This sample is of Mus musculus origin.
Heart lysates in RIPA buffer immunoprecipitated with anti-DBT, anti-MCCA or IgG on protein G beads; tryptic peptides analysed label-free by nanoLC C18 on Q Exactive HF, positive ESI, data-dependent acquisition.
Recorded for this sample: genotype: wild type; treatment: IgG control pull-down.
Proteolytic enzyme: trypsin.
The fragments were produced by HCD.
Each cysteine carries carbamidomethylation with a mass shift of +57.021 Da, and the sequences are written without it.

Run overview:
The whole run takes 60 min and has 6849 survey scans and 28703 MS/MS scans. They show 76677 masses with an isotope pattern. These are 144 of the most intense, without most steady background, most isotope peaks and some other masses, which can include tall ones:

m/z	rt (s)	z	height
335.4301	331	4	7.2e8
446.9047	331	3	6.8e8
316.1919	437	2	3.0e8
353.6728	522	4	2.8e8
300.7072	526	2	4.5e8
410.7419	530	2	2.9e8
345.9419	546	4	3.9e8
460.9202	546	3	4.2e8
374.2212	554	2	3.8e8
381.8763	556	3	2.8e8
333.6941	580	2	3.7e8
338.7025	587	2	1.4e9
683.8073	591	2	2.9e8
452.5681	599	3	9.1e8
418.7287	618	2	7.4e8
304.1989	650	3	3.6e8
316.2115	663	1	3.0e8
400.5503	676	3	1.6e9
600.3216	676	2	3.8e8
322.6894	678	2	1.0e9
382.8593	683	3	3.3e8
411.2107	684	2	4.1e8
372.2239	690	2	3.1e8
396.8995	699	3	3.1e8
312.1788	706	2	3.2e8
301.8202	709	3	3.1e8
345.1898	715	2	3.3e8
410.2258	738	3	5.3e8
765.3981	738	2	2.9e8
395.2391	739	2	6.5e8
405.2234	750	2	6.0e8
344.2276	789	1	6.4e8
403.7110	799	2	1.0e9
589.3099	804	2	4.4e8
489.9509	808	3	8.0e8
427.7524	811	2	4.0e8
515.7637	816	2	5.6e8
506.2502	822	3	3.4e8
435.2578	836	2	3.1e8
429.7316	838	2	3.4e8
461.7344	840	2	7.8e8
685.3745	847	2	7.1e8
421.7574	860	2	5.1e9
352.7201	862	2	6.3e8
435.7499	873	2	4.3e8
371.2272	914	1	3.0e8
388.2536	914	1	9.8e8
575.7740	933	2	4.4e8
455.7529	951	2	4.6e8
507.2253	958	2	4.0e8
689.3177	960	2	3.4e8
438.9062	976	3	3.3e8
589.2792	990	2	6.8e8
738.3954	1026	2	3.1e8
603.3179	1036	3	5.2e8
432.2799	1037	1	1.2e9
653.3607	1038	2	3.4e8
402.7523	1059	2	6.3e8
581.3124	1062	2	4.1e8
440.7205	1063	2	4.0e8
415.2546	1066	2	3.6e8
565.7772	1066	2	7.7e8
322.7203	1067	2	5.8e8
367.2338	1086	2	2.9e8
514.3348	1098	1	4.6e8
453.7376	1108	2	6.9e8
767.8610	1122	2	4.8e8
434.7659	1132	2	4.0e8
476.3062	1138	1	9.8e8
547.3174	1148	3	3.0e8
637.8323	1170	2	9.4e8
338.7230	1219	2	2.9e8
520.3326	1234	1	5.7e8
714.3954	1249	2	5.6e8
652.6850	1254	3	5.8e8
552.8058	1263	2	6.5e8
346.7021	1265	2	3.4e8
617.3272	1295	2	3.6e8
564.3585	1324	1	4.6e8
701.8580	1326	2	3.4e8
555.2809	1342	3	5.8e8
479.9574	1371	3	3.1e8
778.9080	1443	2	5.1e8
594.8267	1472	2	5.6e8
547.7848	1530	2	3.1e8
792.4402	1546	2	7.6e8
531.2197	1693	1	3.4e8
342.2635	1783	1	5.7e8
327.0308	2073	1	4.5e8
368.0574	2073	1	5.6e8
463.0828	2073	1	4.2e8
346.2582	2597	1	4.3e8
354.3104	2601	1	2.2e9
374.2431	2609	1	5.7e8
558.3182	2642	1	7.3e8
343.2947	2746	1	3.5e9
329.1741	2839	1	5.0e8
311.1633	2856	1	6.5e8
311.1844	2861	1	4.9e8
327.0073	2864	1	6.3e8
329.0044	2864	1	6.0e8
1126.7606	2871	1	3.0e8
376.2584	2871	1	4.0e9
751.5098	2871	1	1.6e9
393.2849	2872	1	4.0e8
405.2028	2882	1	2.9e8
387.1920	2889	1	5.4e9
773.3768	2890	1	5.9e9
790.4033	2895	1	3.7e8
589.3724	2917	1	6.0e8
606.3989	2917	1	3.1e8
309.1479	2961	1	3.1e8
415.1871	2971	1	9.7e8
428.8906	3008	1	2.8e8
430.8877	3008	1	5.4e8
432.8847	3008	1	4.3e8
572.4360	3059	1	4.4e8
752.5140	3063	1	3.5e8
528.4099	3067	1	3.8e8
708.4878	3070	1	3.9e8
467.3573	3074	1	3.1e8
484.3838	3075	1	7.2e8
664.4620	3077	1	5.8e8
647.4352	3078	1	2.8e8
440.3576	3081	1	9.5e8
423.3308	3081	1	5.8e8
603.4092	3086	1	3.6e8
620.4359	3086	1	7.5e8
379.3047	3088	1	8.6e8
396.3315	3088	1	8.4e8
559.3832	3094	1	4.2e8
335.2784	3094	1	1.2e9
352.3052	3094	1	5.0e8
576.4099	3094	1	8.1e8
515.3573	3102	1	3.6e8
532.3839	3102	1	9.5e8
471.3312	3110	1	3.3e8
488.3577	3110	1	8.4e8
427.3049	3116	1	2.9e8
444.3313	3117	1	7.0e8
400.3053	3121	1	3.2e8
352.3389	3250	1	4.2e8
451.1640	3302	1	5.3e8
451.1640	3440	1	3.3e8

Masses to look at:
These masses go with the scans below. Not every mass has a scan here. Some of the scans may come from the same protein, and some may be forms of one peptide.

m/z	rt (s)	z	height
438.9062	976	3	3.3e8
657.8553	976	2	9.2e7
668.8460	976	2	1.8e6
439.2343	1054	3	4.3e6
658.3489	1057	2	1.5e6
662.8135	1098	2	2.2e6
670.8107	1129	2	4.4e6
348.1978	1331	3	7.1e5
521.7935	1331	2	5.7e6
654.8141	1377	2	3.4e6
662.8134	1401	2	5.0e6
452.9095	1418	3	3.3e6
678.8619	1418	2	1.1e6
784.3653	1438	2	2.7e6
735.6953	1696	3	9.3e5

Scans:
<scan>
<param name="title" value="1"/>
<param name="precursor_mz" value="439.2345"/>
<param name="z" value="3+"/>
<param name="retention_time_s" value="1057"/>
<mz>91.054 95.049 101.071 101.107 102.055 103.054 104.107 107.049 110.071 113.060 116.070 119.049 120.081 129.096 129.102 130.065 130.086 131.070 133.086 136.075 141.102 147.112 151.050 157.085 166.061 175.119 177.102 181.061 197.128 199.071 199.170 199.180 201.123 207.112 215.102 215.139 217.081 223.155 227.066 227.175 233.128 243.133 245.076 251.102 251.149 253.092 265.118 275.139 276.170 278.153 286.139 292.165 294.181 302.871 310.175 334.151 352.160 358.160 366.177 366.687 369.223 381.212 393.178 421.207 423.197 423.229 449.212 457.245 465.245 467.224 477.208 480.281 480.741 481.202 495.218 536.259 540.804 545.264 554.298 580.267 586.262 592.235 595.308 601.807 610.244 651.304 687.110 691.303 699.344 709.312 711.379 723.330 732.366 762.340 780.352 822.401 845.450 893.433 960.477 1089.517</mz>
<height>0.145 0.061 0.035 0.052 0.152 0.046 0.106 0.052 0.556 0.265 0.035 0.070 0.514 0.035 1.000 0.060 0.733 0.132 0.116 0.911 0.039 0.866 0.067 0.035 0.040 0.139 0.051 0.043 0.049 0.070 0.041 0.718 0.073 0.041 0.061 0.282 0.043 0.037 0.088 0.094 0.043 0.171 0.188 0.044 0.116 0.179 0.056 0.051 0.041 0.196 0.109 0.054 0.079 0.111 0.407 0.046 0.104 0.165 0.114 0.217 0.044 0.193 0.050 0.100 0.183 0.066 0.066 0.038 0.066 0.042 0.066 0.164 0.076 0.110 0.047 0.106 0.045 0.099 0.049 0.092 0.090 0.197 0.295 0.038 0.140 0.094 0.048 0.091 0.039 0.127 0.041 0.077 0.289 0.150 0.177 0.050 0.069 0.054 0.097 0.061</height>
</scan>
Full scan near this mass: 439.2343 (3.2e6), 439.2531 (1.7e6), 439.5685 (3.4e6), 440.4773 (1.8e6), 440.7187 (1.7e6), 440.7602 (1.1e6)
Identified fragments: {"147.112": "y1 +K", "310.175": "y2 +Y", "381.212": "y3 +A", "480.281": "y4 +V", "595.308": "y5 +D", "732.366": "y6 +H", "366.687": "y6^2", "845.450": "y7 +L", "423.229": "y7^2", "960.477": "y8 +N(deam)", "480.741": "y8^2", "1089.517": "y9 +E", "545.264": "y9^2", "601.807": "y10^2 +I", "227.175": "b2 +II", "129.102": "y1-18", "130.086": "y1-17", "292.165": "y2-18", "536.259": "y9-18^2", "199.180": "a2", "215.102": "DV internal", "215.139": "IE-28 internal", "217.081": "EN(deam)-28 internal", "223.155": "LH-28 internal", "227.066": "EN(deam)-18 internal", "243.133": "IE internal", "245.076": "EN(deam) internal", "251.149": "LH internal", "253.092": "HD internal", "286.139": "DVA internal", "352.160": "HDV internal", "358.160": "IEN(deam) internal", "366.177": "N(deam)LH internal", "423.197": "HDVA internal", "465.245": "LHDV internal", "481.202": "N(deam)LHD internal", "495.218": "EN(deam)LH internal", "101.107": "Imm-K", "102.055": "Imm-E", "110.071": "Imm-H", "136.075": "Imm-Y"}
Sequence: IIEN(deam)LHDVAYK
Confidence: confident, 99%
Could also be: -

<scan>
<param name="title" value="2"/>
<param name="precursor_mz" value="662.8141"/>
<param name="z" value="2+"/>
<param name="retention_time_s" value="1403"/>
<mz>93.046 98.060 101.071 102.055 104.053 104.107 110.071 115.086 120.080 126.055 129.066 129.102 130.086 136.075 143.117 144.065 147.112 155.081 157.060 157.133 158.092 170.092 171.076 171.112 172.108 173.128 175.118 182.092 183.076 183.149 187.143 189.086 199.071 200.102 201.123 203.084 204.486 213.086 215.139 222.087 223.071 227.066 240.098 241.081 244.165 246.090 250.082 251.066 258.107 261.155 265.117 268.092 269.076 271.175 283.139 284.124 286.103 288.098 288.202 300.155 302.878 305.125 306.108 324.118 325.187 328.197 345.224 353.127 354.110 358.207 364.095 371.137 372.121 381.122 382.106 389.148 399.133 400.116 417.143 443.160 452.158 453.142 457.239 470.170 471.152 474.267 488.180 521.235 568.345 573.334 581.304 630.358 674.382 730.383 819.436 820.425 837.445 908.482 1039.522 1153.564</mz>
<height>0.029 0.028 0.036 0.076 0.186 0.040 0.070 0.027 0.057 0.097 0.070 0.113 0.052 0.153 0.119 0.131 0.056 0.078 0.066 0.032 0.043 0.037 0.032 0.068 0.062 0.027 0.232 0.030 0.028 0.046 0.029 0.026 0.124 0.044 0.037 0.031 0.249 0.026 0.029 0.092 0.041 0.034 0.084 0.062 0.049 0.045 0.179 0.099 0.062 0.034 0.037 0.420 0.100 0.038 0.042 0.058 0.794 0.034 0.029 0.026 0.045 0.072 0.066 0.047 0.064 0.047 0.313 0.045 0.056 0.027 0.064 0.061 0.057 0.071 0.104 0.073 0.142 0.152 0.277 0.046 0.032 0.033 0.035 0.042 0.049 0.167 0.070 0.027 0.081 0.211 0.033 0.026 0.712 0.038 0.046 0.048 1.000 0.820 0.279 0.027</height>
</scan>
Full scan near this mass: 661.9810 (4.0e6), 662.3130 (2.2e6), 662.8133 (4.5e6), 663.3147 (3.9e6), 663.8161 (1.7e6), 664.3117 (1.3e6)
Identified fragments: {"175.118": "y1 +R", "288.202": "y2 +I", "345.224": "y3 +G", "474.267": "y4 +E", "573.334": "y5 +V", "674.382": "y6 +T", "837.445": "y7 +Y", "908.482": "y8 +A", "1039.522": "y9 +M", "1153.564": "y10 +N", "286.103": "b2 +(ac)-EN", "417.143": "b3 +M", "488.180": "b4 +A", "158.092": "y1-17", "271.175": "y2-17", "328.197": "y3-17", "457.239": "y4-17", "819.436": "y7-18", "820.425": "y7-17", "268.092": "b2-18", "269.076": "b2-17", "399.133": "b3-18", "400.116": "b3-17", "470.170": "b4-18", "471.152": "b4-17", "144.065": "a1", "258.107": "a2", "389.148": "a3", "143.117": "GI-28 internal", "171.112": "GI internal", "173.128": "TV-28 internal", "201.123": "TV internal", "203.084": "MA internal", "246.090": "NM internal", "265.117": "YT internal", "300.155": "EGI internal", "102.055": "Imm-E", "104.053": "Imm-M", "136.075": "Imm-Y"}
Sequence: (ac)-ENMAYTVEGIR
Confidence: leaning, 70%
Could also be: -

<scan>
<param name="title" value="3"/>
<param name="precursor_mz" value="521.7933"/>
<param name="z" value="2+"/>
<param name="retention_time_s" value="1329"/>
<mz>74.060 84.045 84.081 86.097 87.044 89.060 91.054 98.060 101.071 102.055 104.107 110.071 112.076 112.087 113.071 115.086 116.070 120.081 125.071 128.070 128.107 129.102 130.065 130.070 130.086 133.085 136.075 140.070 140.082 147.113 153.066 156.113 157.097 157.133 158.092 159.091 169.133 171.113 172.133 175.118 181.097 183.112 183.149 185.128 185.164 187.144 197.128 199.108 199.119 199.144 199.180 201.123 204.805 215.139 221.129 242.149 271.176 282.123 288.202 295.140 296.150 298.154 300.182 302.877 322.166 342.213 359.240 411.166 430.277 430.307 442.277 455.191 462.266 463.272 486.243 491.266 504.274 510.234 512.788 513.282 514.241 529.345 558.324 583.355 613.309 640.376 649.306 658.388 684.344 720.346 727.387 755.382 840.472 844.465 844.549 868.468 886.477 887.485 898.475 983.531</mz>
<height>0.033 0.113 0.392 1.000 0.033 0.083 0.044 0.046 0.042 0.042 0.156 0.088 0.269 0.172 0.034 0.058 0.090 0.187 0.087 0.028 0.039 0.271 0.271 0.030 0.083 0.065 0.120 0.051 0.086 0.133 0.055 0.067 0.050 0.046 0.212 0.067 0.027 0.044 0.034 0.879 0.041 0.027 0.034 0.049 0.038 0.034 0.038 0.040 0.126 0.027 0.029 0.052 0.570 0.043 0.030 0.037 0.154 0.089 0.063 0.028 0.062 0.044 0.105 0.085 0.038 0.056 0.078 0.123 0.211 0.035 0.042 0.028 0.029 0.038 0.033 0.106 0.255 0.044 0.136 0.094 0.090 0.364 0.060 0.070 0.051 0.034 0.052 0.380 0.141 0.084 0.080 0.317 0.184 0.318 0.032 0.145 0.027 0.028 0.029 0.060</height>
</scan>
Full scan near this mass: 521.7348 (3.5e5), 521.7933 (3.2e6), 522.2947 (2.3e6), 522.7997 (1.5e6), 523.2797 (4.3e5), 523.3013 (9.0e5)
Identified fragments: {"175.118": "y1 +R", "288.202": "y2 +L", "359.240": "y3 +A", "430.277": "y4 +A", "529.345": "y5 +V", "658.388": "y6 +E", "844.465": "y7 +W", "199.119": "b1 +(ac)-R", "514.241": "b3 +WE", "613.309": "b4 +V", "684.344": "b5 +A", "755.382": "b6 +A", "868.468": "b7 +L", "158.092": "y1-17", "271.176": "y2-17", "342.213": "y3-17", "640.376": "y6-18", "298.154": "b4-18^2", "486.243": "a3", "727.387": "a6", "840.472": "a7", "512.788": "precursor-18^2", "513.282": "precursor-17^2", "157.133": "AL-28 internal", "171.113": "VA internal", "185.128": "AL internal", "242.149": "VAA internal", "84.045": "Imm-E-18", "86.097": "Imm-L/I", "102.055": "Imm-E", "112.087": "Imm-R-17", "159.091": "Imm-W"}
Sequence: (ac)-RWEVAALR
Confidence: fairly confident, 85%
Could also be: -

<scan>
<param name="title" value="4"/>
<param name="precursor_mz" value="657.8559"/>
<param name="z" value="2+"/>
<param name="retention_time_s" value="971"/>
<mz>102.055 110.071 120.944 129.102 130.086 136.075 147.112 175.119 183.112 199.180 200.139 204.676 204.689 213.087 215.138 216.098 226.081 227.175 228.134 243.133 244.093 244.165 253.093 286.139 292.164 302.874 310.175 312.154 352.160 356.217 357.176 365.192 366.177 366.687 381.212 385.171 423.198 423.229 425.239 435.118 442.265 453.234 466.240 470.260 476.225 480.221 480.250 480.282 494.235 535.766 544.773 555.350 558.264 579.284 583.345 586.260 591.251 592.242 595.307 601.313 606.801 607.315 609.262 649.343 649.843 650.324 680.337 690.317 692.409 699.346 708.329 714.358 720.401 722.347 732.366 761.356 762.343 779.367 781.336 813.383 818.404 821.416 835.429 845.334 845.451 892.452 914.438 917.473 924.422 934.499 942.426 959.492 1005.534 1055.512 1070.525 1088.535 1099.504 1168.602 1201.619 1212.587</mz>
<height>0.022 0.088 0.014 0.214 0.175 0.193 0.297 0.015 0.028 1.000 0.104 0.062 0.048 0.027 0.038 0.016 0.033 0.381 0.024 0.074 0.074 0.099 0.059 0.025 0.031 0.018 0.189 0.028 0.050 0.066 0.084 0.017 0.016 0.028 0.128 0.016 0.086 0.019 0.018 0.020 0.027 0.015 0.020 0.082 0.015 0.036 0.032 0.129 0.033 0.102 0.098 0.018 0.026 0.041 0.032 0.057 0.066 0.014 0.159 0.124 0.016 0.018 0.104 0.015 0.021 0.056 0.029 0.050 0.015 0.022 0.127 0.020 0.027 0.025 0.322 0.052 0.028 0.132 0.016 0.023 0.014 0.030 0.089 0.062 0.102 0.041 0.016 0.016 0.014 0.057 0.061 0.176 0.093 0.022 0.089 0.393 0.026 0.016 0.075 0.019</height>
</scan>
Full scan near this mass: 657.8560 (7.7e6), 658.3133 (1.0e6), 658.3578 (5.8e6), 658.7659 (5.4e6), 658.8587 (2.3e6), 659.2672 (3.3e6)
Against scan 1, the neutral mass is about 0.98 Da lighter. Recurring here: that scan's y2, y3, y4, y5, y6, y6^2, y7 and y7^2. Shifted by that mass, divided by the ion's charge: scan 1's y8 to 959.492, y8^2 to 480.250, y9 to 1088.535, y9^2 to 544.773, y10^2 to 601.313.
Identified fragments: {"147.112": "y1 +K", "310.175": "y2 +Y", "381.212": "y3 +A", "480.282": "y4 +V", "595.307": "y5 +D", "732.366": "y6 +H", "366.687": "y6^2", "845.451": "y7 +L", "423.229": "y7^2", "959.492": "y8 +N", "480.250": "y8^2", "1088.535": "y9 +E", "544.773": "y9^2", "1201.619": "y10 +I", "601.313": "y10^2", "227.175": "b2 +II", "356.217": "b3 +E", "470.260": "b4 +N", "583.345": "b5 +L", "720.401": "b6 +H", "835.429": "b7 +D", "934.499": "b8 +V", "1005.534": "b9 +A", "1168.602": "b10 +Y", "129.102": "y1-18", "130.086": "y1-17", "292.164": "y2-18", "714.358": "y6-18", "1070.525": "y9-18", "535.766": "y9-18^2", "453.234": "b4-17", "818.404": "b7-17", "917.473": "b8-17", "199.180": "a2", "442.265": "a4", "555.350": "a5", "692.409": "a6", "649.343": "precursor-17^2", "200.139": "NL-28 internal", "215.138": "IE-28 internal", "216.098": "EN-28 internal", "226.081": "EN-18 internal", "228.134": "NL internal", "243.133": "IE internal", "244.093": "EN internal", "253.093": "HD internal", "286.139": "DVA internal", "352.160": "HDV internal", "357.176": "IEN internal", "365.192": "NLH internal", "366.177": "LHD internal", "423.198": "HDVA internal", "480.221": "NLHD internal", "494.235": "ENLH internal", "102.055": "Imm-E", "110.071": "Imm-H", "136.075": "Imm-Y", "649.843": "precursor-17^2 M+1"}
Sequence: IIENLHDVAYK
Confidence: confident, 99%
Could also be: -

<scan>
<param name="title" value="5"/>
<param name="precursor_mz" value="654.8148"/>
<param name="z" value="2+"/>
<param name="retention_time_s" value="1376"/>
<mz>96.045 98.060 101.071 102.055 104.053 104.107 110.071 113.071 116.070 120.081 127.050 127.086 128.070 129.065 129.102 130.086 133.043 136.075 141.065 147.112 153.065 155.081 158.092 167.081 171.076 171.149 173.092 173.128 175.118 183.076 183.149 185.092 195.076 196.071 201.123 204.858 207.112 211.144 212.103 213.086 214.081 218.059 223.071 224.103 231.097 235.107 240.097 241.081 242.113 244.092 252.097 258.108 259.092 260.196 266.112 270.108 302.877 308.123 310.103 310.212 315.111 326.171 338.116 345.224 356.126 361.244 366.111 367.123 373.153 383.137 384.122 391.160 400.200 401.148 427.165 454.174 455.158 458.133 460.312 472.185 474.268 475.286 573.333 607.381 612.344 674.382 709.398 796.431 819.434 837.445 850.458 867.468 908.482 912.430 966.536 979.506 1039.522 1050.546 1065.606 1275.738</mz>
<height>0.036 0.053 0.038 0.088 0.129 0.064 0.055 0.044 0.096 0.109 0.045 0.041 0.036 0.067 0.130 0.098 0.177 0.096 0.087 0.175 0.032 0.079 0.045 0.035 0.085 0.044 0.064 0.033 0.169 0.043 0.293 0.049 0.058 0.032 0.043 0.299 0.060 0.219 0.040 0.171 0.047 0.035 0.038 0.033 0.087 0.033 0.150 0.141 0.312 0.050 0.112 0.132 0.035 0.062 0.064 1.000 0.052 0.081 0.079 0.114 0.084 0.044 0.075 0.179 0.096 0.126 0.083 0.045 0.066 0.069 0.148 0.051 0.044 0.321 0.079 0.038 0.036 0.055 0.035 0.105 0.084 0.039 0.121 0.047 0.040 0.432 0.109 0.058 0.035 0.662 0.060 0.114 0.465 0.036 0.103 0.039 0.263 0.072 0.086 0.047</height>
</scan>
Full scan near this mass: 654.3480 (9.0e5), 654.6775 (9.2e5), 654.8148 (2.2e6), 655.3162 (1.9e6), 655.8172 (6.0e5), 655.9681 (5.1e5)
Identified fragments: {"175.118": "y1 +R", "345.224": "y3 +GI", "474.268": "y4 +E", "573.333": "y5 +V", "674.382": "y6 +T", "837.445": "y7 +Y", "908.482": "y8 +A", "1039.522": "y9 +M", "270.108": "b2 +(+26)-EN", "401.148": "b3 +M", "472.185": "b4 +A", "158.092": "y1-17", "819.434": "y7-18", "252.097": "b2-18", "383.137": "b3-18", "384.122": "b3-17", "454.174": "b4-18", "455.158": "b4-17", "128.070": "a1", "242.113": "a2", "373.153": "a3", "173.128": "TV-28 internal", "201.123": "TV internal", "207.112": "AY-28 internal", "235.107": "AY internal", "102.055": "Imm-E", "104.053": "Imm-M", "136.075": "Imm-Y"}
Sequence: (+26)-ENMAYTVEGIR
Confidence: leaning, 70%
Could also be: -

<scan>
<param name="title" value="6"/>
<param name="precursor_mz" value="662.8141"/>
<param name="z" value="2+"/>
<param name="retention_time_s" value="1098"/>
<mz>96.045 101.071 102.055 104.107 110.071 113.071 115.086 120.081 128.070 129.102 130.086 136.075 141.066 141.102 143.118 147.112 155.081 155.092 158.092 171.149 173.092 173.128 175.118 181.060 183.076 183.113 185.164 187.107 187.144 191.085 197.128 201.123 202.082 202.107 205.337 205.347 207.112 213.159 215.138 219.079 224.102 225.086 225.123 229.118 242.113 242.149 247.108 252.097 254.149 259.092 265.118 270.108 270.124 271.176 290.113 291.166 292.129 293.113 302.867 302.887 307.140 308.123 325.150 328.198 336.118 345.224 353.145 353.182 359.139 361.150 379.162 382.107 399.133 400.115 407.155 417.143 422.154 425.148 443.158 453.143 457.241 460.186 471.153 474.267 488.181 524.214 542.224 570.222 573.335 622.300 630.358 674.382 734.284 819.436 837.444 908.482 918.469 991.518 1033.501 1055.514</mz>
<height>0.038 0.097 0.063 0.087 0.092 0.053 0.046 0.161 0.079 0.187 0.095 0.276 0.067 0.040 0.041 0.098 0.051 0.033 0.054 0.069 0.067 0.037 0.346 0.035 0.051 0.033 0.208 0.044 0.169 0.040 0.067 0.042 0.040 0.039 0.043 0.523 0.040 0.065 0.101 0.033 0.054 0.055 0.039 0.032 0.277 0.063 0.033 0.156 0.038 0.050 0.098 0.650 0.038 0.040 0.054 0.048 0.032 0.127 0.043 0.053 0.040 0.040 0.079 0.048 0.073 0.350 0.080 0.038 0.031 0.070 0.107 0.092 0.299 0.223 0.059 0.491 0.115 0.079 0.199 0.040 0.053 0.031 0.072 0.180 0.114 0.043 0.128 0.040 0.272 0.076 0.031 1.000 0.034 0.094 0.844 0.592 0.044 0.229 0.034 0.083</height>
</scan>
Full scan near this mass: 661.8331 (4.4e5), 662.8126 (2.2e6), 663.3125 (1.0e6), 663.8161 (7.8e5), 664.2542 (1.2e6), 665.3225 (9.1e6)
Identified fragments: {"175.118": "y1 +R", "345.224": "y3 +GI", "474.267": "y4 +E", "573.335": "y5 +V", "674.382": "y6 +T", "837.444": "y7 +Y", "908.482": "y8 +A", "1055.514": "y9 +M(ox)", "270.108": "b2 +(+26)-EN", "417.143": "b3 +M(ox)", "488.181": "b4 +A", "158.092": "y1-17", "271.176": "y2-17", "328.198": "y3-17", "457.241": "y4-17", "819.436": "y7-18", "991.518": "y9-64", "252.097": "b2-18", "353.145": "b3-64", "399.133": "b3-18", "400.115": "b3-17", "471.153": "b4-17", "734.284": "b6-18", "128.070": "a1", "242.113": "a2", "460.186": "a4", "173.128": "TV-28 internal", "183.113": "TV-18 internal", "191.085": "M(ox)A-28 internal", "201.123": "TV internal", "219.079": "M(ox)A internal", "229.118": "VE internal", "247.108": "YT-18 internal", "265.118": "YT internal", "102.055": "Imm-E", "136.075": "Imm-Y"}
Sequence: (+26)-ENM(ox)AYTVEGIR
Confidence: fairly confident, 85%
Could also be: -

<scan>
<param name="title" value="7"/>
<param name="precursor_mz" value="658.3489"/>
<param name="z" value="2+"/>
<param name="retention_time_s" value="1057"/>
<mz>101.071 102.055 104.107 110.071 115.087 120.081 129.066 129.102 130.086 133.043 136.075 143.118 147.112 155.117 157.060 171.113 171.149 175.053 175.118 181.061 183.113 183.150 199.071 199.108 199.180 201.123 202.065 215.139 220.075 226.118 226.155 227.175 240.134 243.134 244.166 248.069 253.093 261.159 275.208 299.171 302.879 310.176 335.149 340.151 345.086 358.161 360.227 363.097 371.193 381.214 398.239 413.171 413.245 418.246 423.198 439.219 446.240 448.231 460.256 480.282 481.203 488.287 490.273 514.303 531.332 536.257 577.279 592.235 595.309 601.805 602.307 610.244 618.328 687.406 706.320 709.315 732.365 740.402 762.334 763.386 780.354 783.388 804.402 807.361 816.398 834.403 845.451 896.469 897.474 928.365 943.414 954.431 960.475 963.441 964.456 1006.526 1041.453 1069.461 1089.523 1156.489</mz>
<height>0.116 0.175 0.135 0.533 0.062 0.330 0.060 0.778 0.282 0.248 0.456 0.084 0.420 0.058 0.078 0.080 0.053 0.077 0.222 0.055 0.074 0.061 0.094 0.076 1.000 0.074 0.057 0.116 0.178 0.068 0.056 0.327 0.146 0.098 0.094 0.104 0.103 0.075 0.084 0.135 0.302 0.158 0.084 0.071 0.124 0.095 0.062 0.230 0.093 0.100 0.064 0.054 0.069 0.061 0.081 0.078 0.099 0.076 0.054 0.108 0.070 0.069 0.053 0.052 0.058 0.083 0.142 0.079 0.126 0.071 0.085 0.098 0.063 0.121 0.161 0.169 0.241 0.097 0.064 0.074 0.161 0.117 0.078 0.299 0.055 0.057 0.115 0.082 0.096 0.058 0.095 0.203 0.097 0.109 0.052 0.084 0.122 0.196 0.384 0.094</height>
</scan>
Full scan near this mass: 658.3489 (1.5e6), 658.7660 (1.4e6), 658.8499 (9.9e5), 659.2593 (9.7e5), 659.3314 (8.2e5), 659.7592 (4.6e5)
Same neutral mass as scan 1, in a different charge state and at about the same time. The peaks in common include scan 1's y3, y4, y5, y6, y7, y8, y9 and y10^2.
Identified fragments: {"147.112": "y1 +K", "310.176": "y2 +Y", "381.214": "y3 +A", "480.282": "y4 +V", "595.309": "y5 +D", "732.365": "y6 +H", "845.451": "y7 +L", "960.475": "y8 +N(deam)", "1089.523": "y9 +E", "601.805": "y10^2 +I", "227.175": "b2 +II", "1006.526": "b9", "129.102": "y1-18", "130.086": "y1-17", "536.257": "y9-18^2", "199.180": "a2", "340.151": "IEN(deam)-18 internal", "358.161": "IEN(deam) internal", "423.198": "HDVA internal", "481.203": "N(deam)LHD internal", "102.055": "Imm-E", "110.071": "Imm-H", "136.075": "Imm-Y", "602.307": "y10^2 M+1"}
Sequence: IIEN(deam)LHDVAYK
Confidence: confident, 99%
Could also be: -

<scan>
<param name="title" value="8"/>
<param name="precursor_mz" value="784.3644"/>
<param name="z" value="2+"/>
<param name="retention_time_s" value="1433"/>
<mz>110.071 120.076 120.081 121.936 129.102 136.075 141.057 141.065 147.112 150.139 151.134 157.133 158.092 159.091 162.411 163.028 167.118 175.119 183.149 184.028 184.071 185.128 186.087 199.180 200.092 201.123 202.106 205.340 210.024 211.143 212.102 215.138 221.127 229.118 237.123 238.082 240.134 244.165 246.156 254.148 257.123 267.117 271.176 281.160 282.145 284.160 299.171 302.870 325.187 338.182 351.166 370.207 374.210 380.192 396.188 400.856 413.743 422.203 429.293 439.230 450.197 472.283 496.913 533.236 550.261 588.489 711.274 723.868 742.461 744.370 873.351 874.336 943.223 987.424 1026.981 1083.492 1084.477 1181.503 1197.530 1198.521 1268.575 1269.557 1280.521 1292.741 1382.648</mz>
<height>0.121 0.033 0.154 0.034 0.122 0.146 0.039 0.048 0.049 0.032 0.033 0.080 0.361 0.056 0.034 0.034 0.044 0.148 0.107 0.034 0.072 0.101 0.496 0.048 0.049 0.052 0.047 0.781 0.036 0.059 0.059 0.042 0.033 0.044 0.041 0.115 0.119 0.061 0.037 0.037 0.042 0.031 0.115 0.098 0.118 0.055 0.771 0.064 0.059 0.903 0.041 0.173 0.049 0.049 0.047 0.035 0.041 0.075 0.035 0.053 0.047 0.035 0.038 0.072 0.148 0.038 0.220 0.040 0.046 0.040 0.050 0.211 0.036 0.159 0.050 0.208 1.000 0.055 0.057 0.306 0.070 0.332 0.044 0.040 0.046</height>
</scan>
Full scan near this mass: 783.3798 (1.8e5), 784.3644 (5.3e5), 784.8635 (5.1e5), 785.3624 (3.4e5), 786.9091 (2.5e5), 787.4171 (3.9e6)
Identified fragments: no assignments
Sequence: unknown

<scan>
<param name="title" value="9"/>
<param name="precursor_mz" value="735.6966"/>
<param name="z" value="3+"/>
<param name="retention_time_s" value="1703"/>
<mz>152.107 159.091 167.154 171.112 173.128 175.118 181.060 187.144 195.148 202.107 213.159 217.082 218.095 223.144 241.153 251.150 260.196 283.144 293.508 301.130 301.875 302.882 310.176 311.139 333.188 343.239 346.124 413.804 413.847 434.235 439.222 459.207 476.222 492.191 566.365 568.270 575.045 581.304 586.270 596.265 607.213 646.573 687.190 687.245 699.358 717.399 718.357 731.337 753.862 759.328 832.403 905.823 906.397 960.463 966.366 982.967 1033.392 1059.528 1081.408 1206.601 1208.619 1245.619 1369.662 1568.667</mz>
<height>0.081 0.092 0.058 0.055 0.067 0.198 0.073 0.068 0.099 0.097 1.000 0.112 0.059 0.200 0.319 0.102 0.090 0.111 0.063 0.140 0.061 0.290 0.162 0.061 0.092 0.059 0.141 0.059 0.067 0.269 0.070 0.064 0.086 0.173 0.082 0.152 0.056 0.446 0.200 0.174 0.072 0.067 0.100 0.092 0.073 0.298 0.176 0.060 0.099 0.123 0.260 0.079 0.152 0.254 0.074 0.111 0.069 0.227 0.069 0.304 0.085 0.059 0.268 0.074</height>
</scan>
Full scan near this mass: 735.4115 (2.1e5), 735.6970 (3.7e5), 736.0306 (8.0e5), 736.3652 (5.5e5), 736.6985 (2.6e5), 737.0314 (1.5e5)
Identified fragments: {"175.118": "y1 +R", "333.188": "y3 +SA", "434.235": "y4 +T", "581.304": "y5 +F", "718.357": "y6 +H", "832.403": "y7 +N", "960.463": "y8 +Q", "1059.528": "y9 +V", "1206.601": "y10 +F", "1369.662": "y11 +Y", "753.862": "y12^2 +H", "982.967": "y16^2", "241.153": "b2 +(+26)-IT", "586.270": "b5 +SEE", "699.358": "b6 +L", "1245.619": "b10", "223.144": "b2-18", "310.176": "b3-18", "439.222": "b4-18", "213.159": "a2", "217.082": "SE internal", "251.150": "LH internal", "283.144": "YF-28 internal", "301.130": "HY internal", "311.139": "YF internal", "346.124": "SEE internal", "459.207": "SEEL internal"}
Sequence: (+26)-ITSEELHYFVQNHFTSAR
Confidence: fairly confident, 90%
Could also be: -

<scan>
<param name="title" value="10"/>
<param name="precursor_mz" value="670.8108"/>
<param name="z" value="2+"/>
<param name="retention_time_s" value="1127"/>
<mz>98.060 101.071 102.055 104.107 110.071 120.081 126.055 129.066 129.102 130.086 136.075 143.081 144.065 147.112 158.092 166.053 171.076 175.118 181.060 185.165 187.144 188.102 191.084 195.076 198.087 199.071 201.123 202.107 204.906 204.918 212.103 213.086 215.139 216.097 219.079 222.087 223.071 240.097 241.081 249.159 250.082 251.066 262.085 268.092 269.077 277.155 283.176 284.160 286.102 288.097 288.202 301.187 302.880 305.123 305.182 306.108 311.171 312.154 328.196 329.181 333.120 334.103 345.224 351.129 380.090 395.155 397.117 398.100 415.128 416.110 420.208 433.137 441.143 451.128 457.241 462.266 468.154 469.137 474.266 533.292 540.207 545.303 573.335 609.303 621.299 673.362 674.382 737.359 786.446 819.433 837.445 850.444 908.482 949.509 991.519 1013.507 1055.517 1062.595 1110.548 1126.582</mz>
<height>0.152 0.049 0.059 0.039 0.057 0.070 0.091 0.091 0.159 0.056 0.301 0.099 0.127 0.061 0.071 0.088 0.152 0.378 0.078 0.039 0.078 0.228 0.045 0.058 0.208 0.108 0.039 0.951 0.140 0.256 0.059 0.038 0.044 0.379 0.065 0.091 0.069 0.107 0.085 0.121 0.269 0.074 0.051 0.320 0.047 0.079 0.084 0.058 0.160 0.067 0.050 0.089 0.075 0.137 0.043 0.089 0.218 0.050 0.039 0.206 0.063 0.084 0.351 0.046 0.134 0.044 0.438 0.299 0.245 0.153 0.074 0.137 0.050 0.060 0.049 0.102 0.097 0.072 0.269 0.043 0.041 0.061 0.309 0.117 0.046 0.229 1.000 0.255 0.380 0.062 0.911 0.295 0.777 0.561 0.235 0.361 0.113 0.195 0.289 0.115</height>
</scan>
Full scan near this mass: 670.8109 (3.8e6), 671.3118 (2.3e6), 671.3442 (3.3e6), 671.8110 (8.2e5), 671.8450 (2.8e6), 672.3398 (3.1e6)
Compared with scan 6, this peptide measures about 15.99 Da heavier. Shared peaks include scan 6's y1, y3, y4, y5, y6, y7, y8 and y9. Shifted by that mass: that scan's b2 to 286.102, b3 to 433.137.
Identified fragments: {"175.118": "y1 +R", "288.202": "y2 +I", "345.224": "y3 +G", "474.266": "y4 +E", "573.335": "y5 +V", "674.382": "y6 +T", "837.445": "y7 +Y", "908.482": "y8 +A", "1055.517": "y9 +M(ox)", "286.102": "b2 +(ac)-EN", "433.137": "b3 +M(ox)", "158.092": "y1-17", "328.196": "y3-17", "457.241": "y4-17", "329.181": "y6-17^2", "819.433": "y7-18", "991.519": "y9-64", "268.092": "b2-18", "269.077": "b2-17", "415.128": "b3-18", "416.110": "b3-17", "144.065": "a1", "333.120": "NM(ox)A internal", "102.055": "Imm-E", "136.075": "Imm-Y"}
Sequence: (ac)-ENM(ox)AYTVEGIR
Confidence: leaning, 75%
Could also be: -

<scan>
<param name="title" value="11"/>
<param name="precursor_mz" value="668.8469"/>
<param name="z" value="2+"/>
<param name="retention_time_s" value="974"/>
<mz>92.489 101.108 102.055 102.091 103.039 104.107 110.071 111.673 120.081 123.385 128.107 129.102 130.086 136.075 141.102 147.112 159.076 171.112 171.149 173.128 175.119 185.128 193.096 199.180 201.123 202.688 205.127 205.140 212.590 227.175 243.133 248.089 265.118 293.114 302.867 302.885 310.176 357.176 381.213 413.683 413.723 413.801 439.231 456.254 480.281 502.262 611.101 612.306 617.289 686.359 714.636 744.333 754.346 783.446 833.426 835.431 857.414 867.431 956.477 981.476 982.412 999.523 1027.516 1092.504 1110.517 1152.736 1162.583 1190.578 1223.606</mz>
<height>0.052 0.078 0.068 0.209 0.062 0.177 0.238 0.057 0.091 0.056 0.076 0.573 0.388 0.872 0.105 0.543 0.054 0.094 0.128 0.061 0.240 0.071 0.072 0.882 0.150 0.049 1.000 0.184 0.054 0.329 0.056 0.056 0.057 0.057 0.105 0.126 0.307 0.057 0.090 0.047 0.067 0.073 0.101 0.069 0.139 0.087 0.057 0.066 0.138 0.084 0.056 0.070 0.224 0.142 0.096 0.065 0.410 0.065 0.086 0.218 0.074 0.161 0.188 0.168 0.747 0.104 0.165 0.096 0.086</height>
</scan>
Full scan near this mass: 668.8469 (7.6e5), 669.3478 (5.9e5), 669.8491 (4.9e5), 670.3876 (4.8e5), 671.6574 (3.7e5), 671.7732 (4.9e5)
Compared with scan 4, the neutral mass is about 21.98 Da heavier. The peaks in common include that scan's b2, y1, y2, y3 and y4. Moved by the same mass: that scan's b7 to 857.414, b8 to 956.477, b9 to 1027.516, b10 to 1190.578, y5 to 617.289.
Identified fragments: {"147.112": "y1 +K", "310.176": "y2 +Y", "381.213": "y3 +A", "480.281": "y4 +V", "617.289": "y5 +D(na)", "754.346": "y6 +H", "867.431": "y7 +L", "981.476": "y8 +N", "1110.517": "y9 +E", "1223.606": "y10 +I", "612.306": "y10^2", "227.175": "b2 +II", "857.414": "b7", "956.477": "b8 +V", "1027.516": "b9 +A", "1190.578": "b10 +Y", "129.102": "y1-18", "130.086": "y1-17", "1092.504": "y9-18", "199.180": "a2", "999.523": "a9", "1162.583": "a10", "171.112": "VA internal", "243.133": "IE internal", "357.176": "IEN internal", "101.108": "Imm-K", "102.055": "Imm-E", "110.071": "Imm-H", "136.075": "Imm-Y"}
Sequence: IIENLHDVAYK and a sodium ion in place of a proton (+21.982 Da), position not fixed by the fragments
Confidence: fairly confident, 90%
Could also be: -

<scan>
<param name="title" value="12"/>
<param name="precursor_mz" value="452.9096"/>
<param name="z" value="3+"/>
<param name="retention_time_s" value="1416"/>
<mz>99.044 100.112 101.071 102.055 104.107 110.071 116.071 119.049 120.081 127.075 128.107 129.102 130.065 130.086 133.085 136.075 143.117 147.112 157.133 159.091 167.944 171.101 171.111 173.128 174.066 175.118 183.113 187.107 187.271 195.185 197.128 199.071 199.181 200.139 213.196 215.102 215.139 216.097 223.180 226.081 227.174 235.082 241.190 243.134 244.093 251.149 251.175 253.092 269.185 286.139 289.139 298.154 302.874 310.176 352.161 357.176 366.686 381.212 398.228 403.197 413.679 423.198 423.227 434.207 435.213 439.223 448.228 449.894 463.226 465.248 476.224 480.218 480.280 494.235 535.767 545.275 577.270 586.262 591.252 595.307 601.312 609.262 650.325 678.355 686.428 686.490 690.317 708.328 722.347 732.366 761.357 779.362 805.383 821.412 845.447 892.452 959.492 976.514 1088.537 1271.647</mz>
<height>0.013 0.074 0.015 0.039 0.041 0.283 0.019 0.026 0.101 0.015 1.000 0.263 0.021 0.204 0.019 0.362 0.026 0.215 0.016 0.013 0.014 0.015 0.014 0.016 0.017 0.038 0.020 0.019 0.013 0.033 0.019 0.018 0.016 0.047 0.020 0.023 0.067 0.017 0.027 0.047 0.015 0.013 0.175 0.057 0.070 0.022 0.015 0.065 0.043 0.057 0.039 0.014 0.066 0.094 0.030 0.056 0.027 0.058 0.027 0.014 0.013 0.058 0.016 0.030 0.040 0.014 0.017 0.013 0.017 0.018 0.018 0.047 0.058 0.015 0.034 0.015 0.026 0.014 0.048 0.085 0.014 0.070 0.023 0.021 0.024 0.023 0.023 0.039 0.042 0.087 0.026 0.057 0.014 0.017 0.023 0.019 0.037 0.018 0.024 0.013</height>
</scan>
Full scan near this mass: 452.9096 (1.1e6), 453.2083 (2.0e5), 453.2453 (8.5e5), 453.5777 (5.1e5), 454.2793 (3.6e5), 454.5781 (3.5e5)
Against scan 4, the neutral mass is about 42.01 Da heavier. Recurring here: scan 4's y5, y6, y6^2, y7, y7^2, y8, y9 and y10^2. Shifted by that mass: that scan's b2 to 269.185, b3 to 398.228, b8 to 976.514.
Identified fragments: {"147.112": "y1 +K", "310.176": "y2 +Y", "381.212": "y3 +A", "480.280": "y4 +V", "595.307": "y5 +D", "298.154": "y5^2", "732.366": "y6 +H", "366.686": "y6^2", "845.447": "y7 +L", "423.227": "y7^2", "959.492": "y8 +N", "1088.537": "y9 +E", "601.312": "y10^2 +I", "269.185": "b2 +(ac)-II", "398.228": "b3 +E", "439.223": "b7^2", "976.514": "b8 +V", "129.102": "y1-18", "130.086": "y1-17", "535.767": "y9-18^2", "251.175": "b2-18", "128.107": "a1", "241.190": "a2", "143.117": "VA-28 internal", "171.111": "VA internal", "187.107": "DV-28 internal", "215.102": "DV internal", "215.139": "IE-28 internal", "216.097": "EN-28 internal", "226.081": "EN-18 internal", "243.134": "IE internal", "244.093": "EN internal", "251.149": "LH internal", "253.092": "HD internal", "286.139": "DVA internal", "352.161": "HDV internal", "357.176": "IEN internal", "423.198": "HDVA internal", "480.218": "NLHD internal", "494.235": "ENLH internal", "102.055": "Imm-E", "110.071": "Imm-H", "136.075": "Imm-Y"}
Sequence: (ac)-IIENLHDVAYK
Confidence: fairly confident, 85%
Could also be: -

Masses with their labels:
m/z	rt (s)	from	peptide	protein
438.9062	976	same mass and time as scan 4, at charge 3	IIENLHDVAYK	Uqcrc2
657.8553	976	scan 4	IIENLHDVAYK	Uqcrc2
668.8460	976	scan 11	IIENLHDVAYK plus a sodium ion in place of a proton (+21.982 Da), site not determined	Uqcrc2
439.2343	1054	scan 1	IIEN(deam)LHDVAYK	Uqcrc2
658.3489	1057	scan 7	IIEN(deam)LHDVAYK	Uqcrc2
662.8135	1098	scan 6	(+26)-ENM(ox)AYTVEGIR	Uqcrc2
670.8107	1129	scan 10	(ac)-ENM(ox)AYTVEGIR (uncertain)	Uqcrc2, if the peptide is right
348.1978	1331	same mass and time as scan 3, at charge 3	(ac)-RWEVAALR	Uqcrc2
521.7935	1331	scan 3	(ac)-RWEVAALR	Uqcrc2
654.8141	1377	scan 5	(+26)-ENMAYTVEGIR (uncertain)	Uqcrc2, if the peptide is right
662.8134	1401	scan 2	(ac)-ENMAYTVEGIR (uncertain)	Uqcrc2, if the peptide is right
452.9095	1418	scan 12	(ac)-IIENLHDVAYK	Uqcrc2
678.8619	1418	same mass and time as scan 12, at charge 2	(ac)-IIENLHDVAYK	Uqcrc2
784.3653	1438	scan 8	unknown	-
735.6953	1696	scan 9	(+26)-ITSEELHYFVQNHFTSAR	Uqcrc2

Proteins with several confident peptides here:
- Scans 1, 3, 4, 6, 7, 9, 11 and 12: 4 peptides of Cytochrome b-c1 complex subunit 2, mitochondrial (Uqcrc2, Q9DB77). These scans cover residues 117-127, 148-155, 173-183 and 200-217 of its 453 residues. Scans 2, 5 and 10 may belong here too.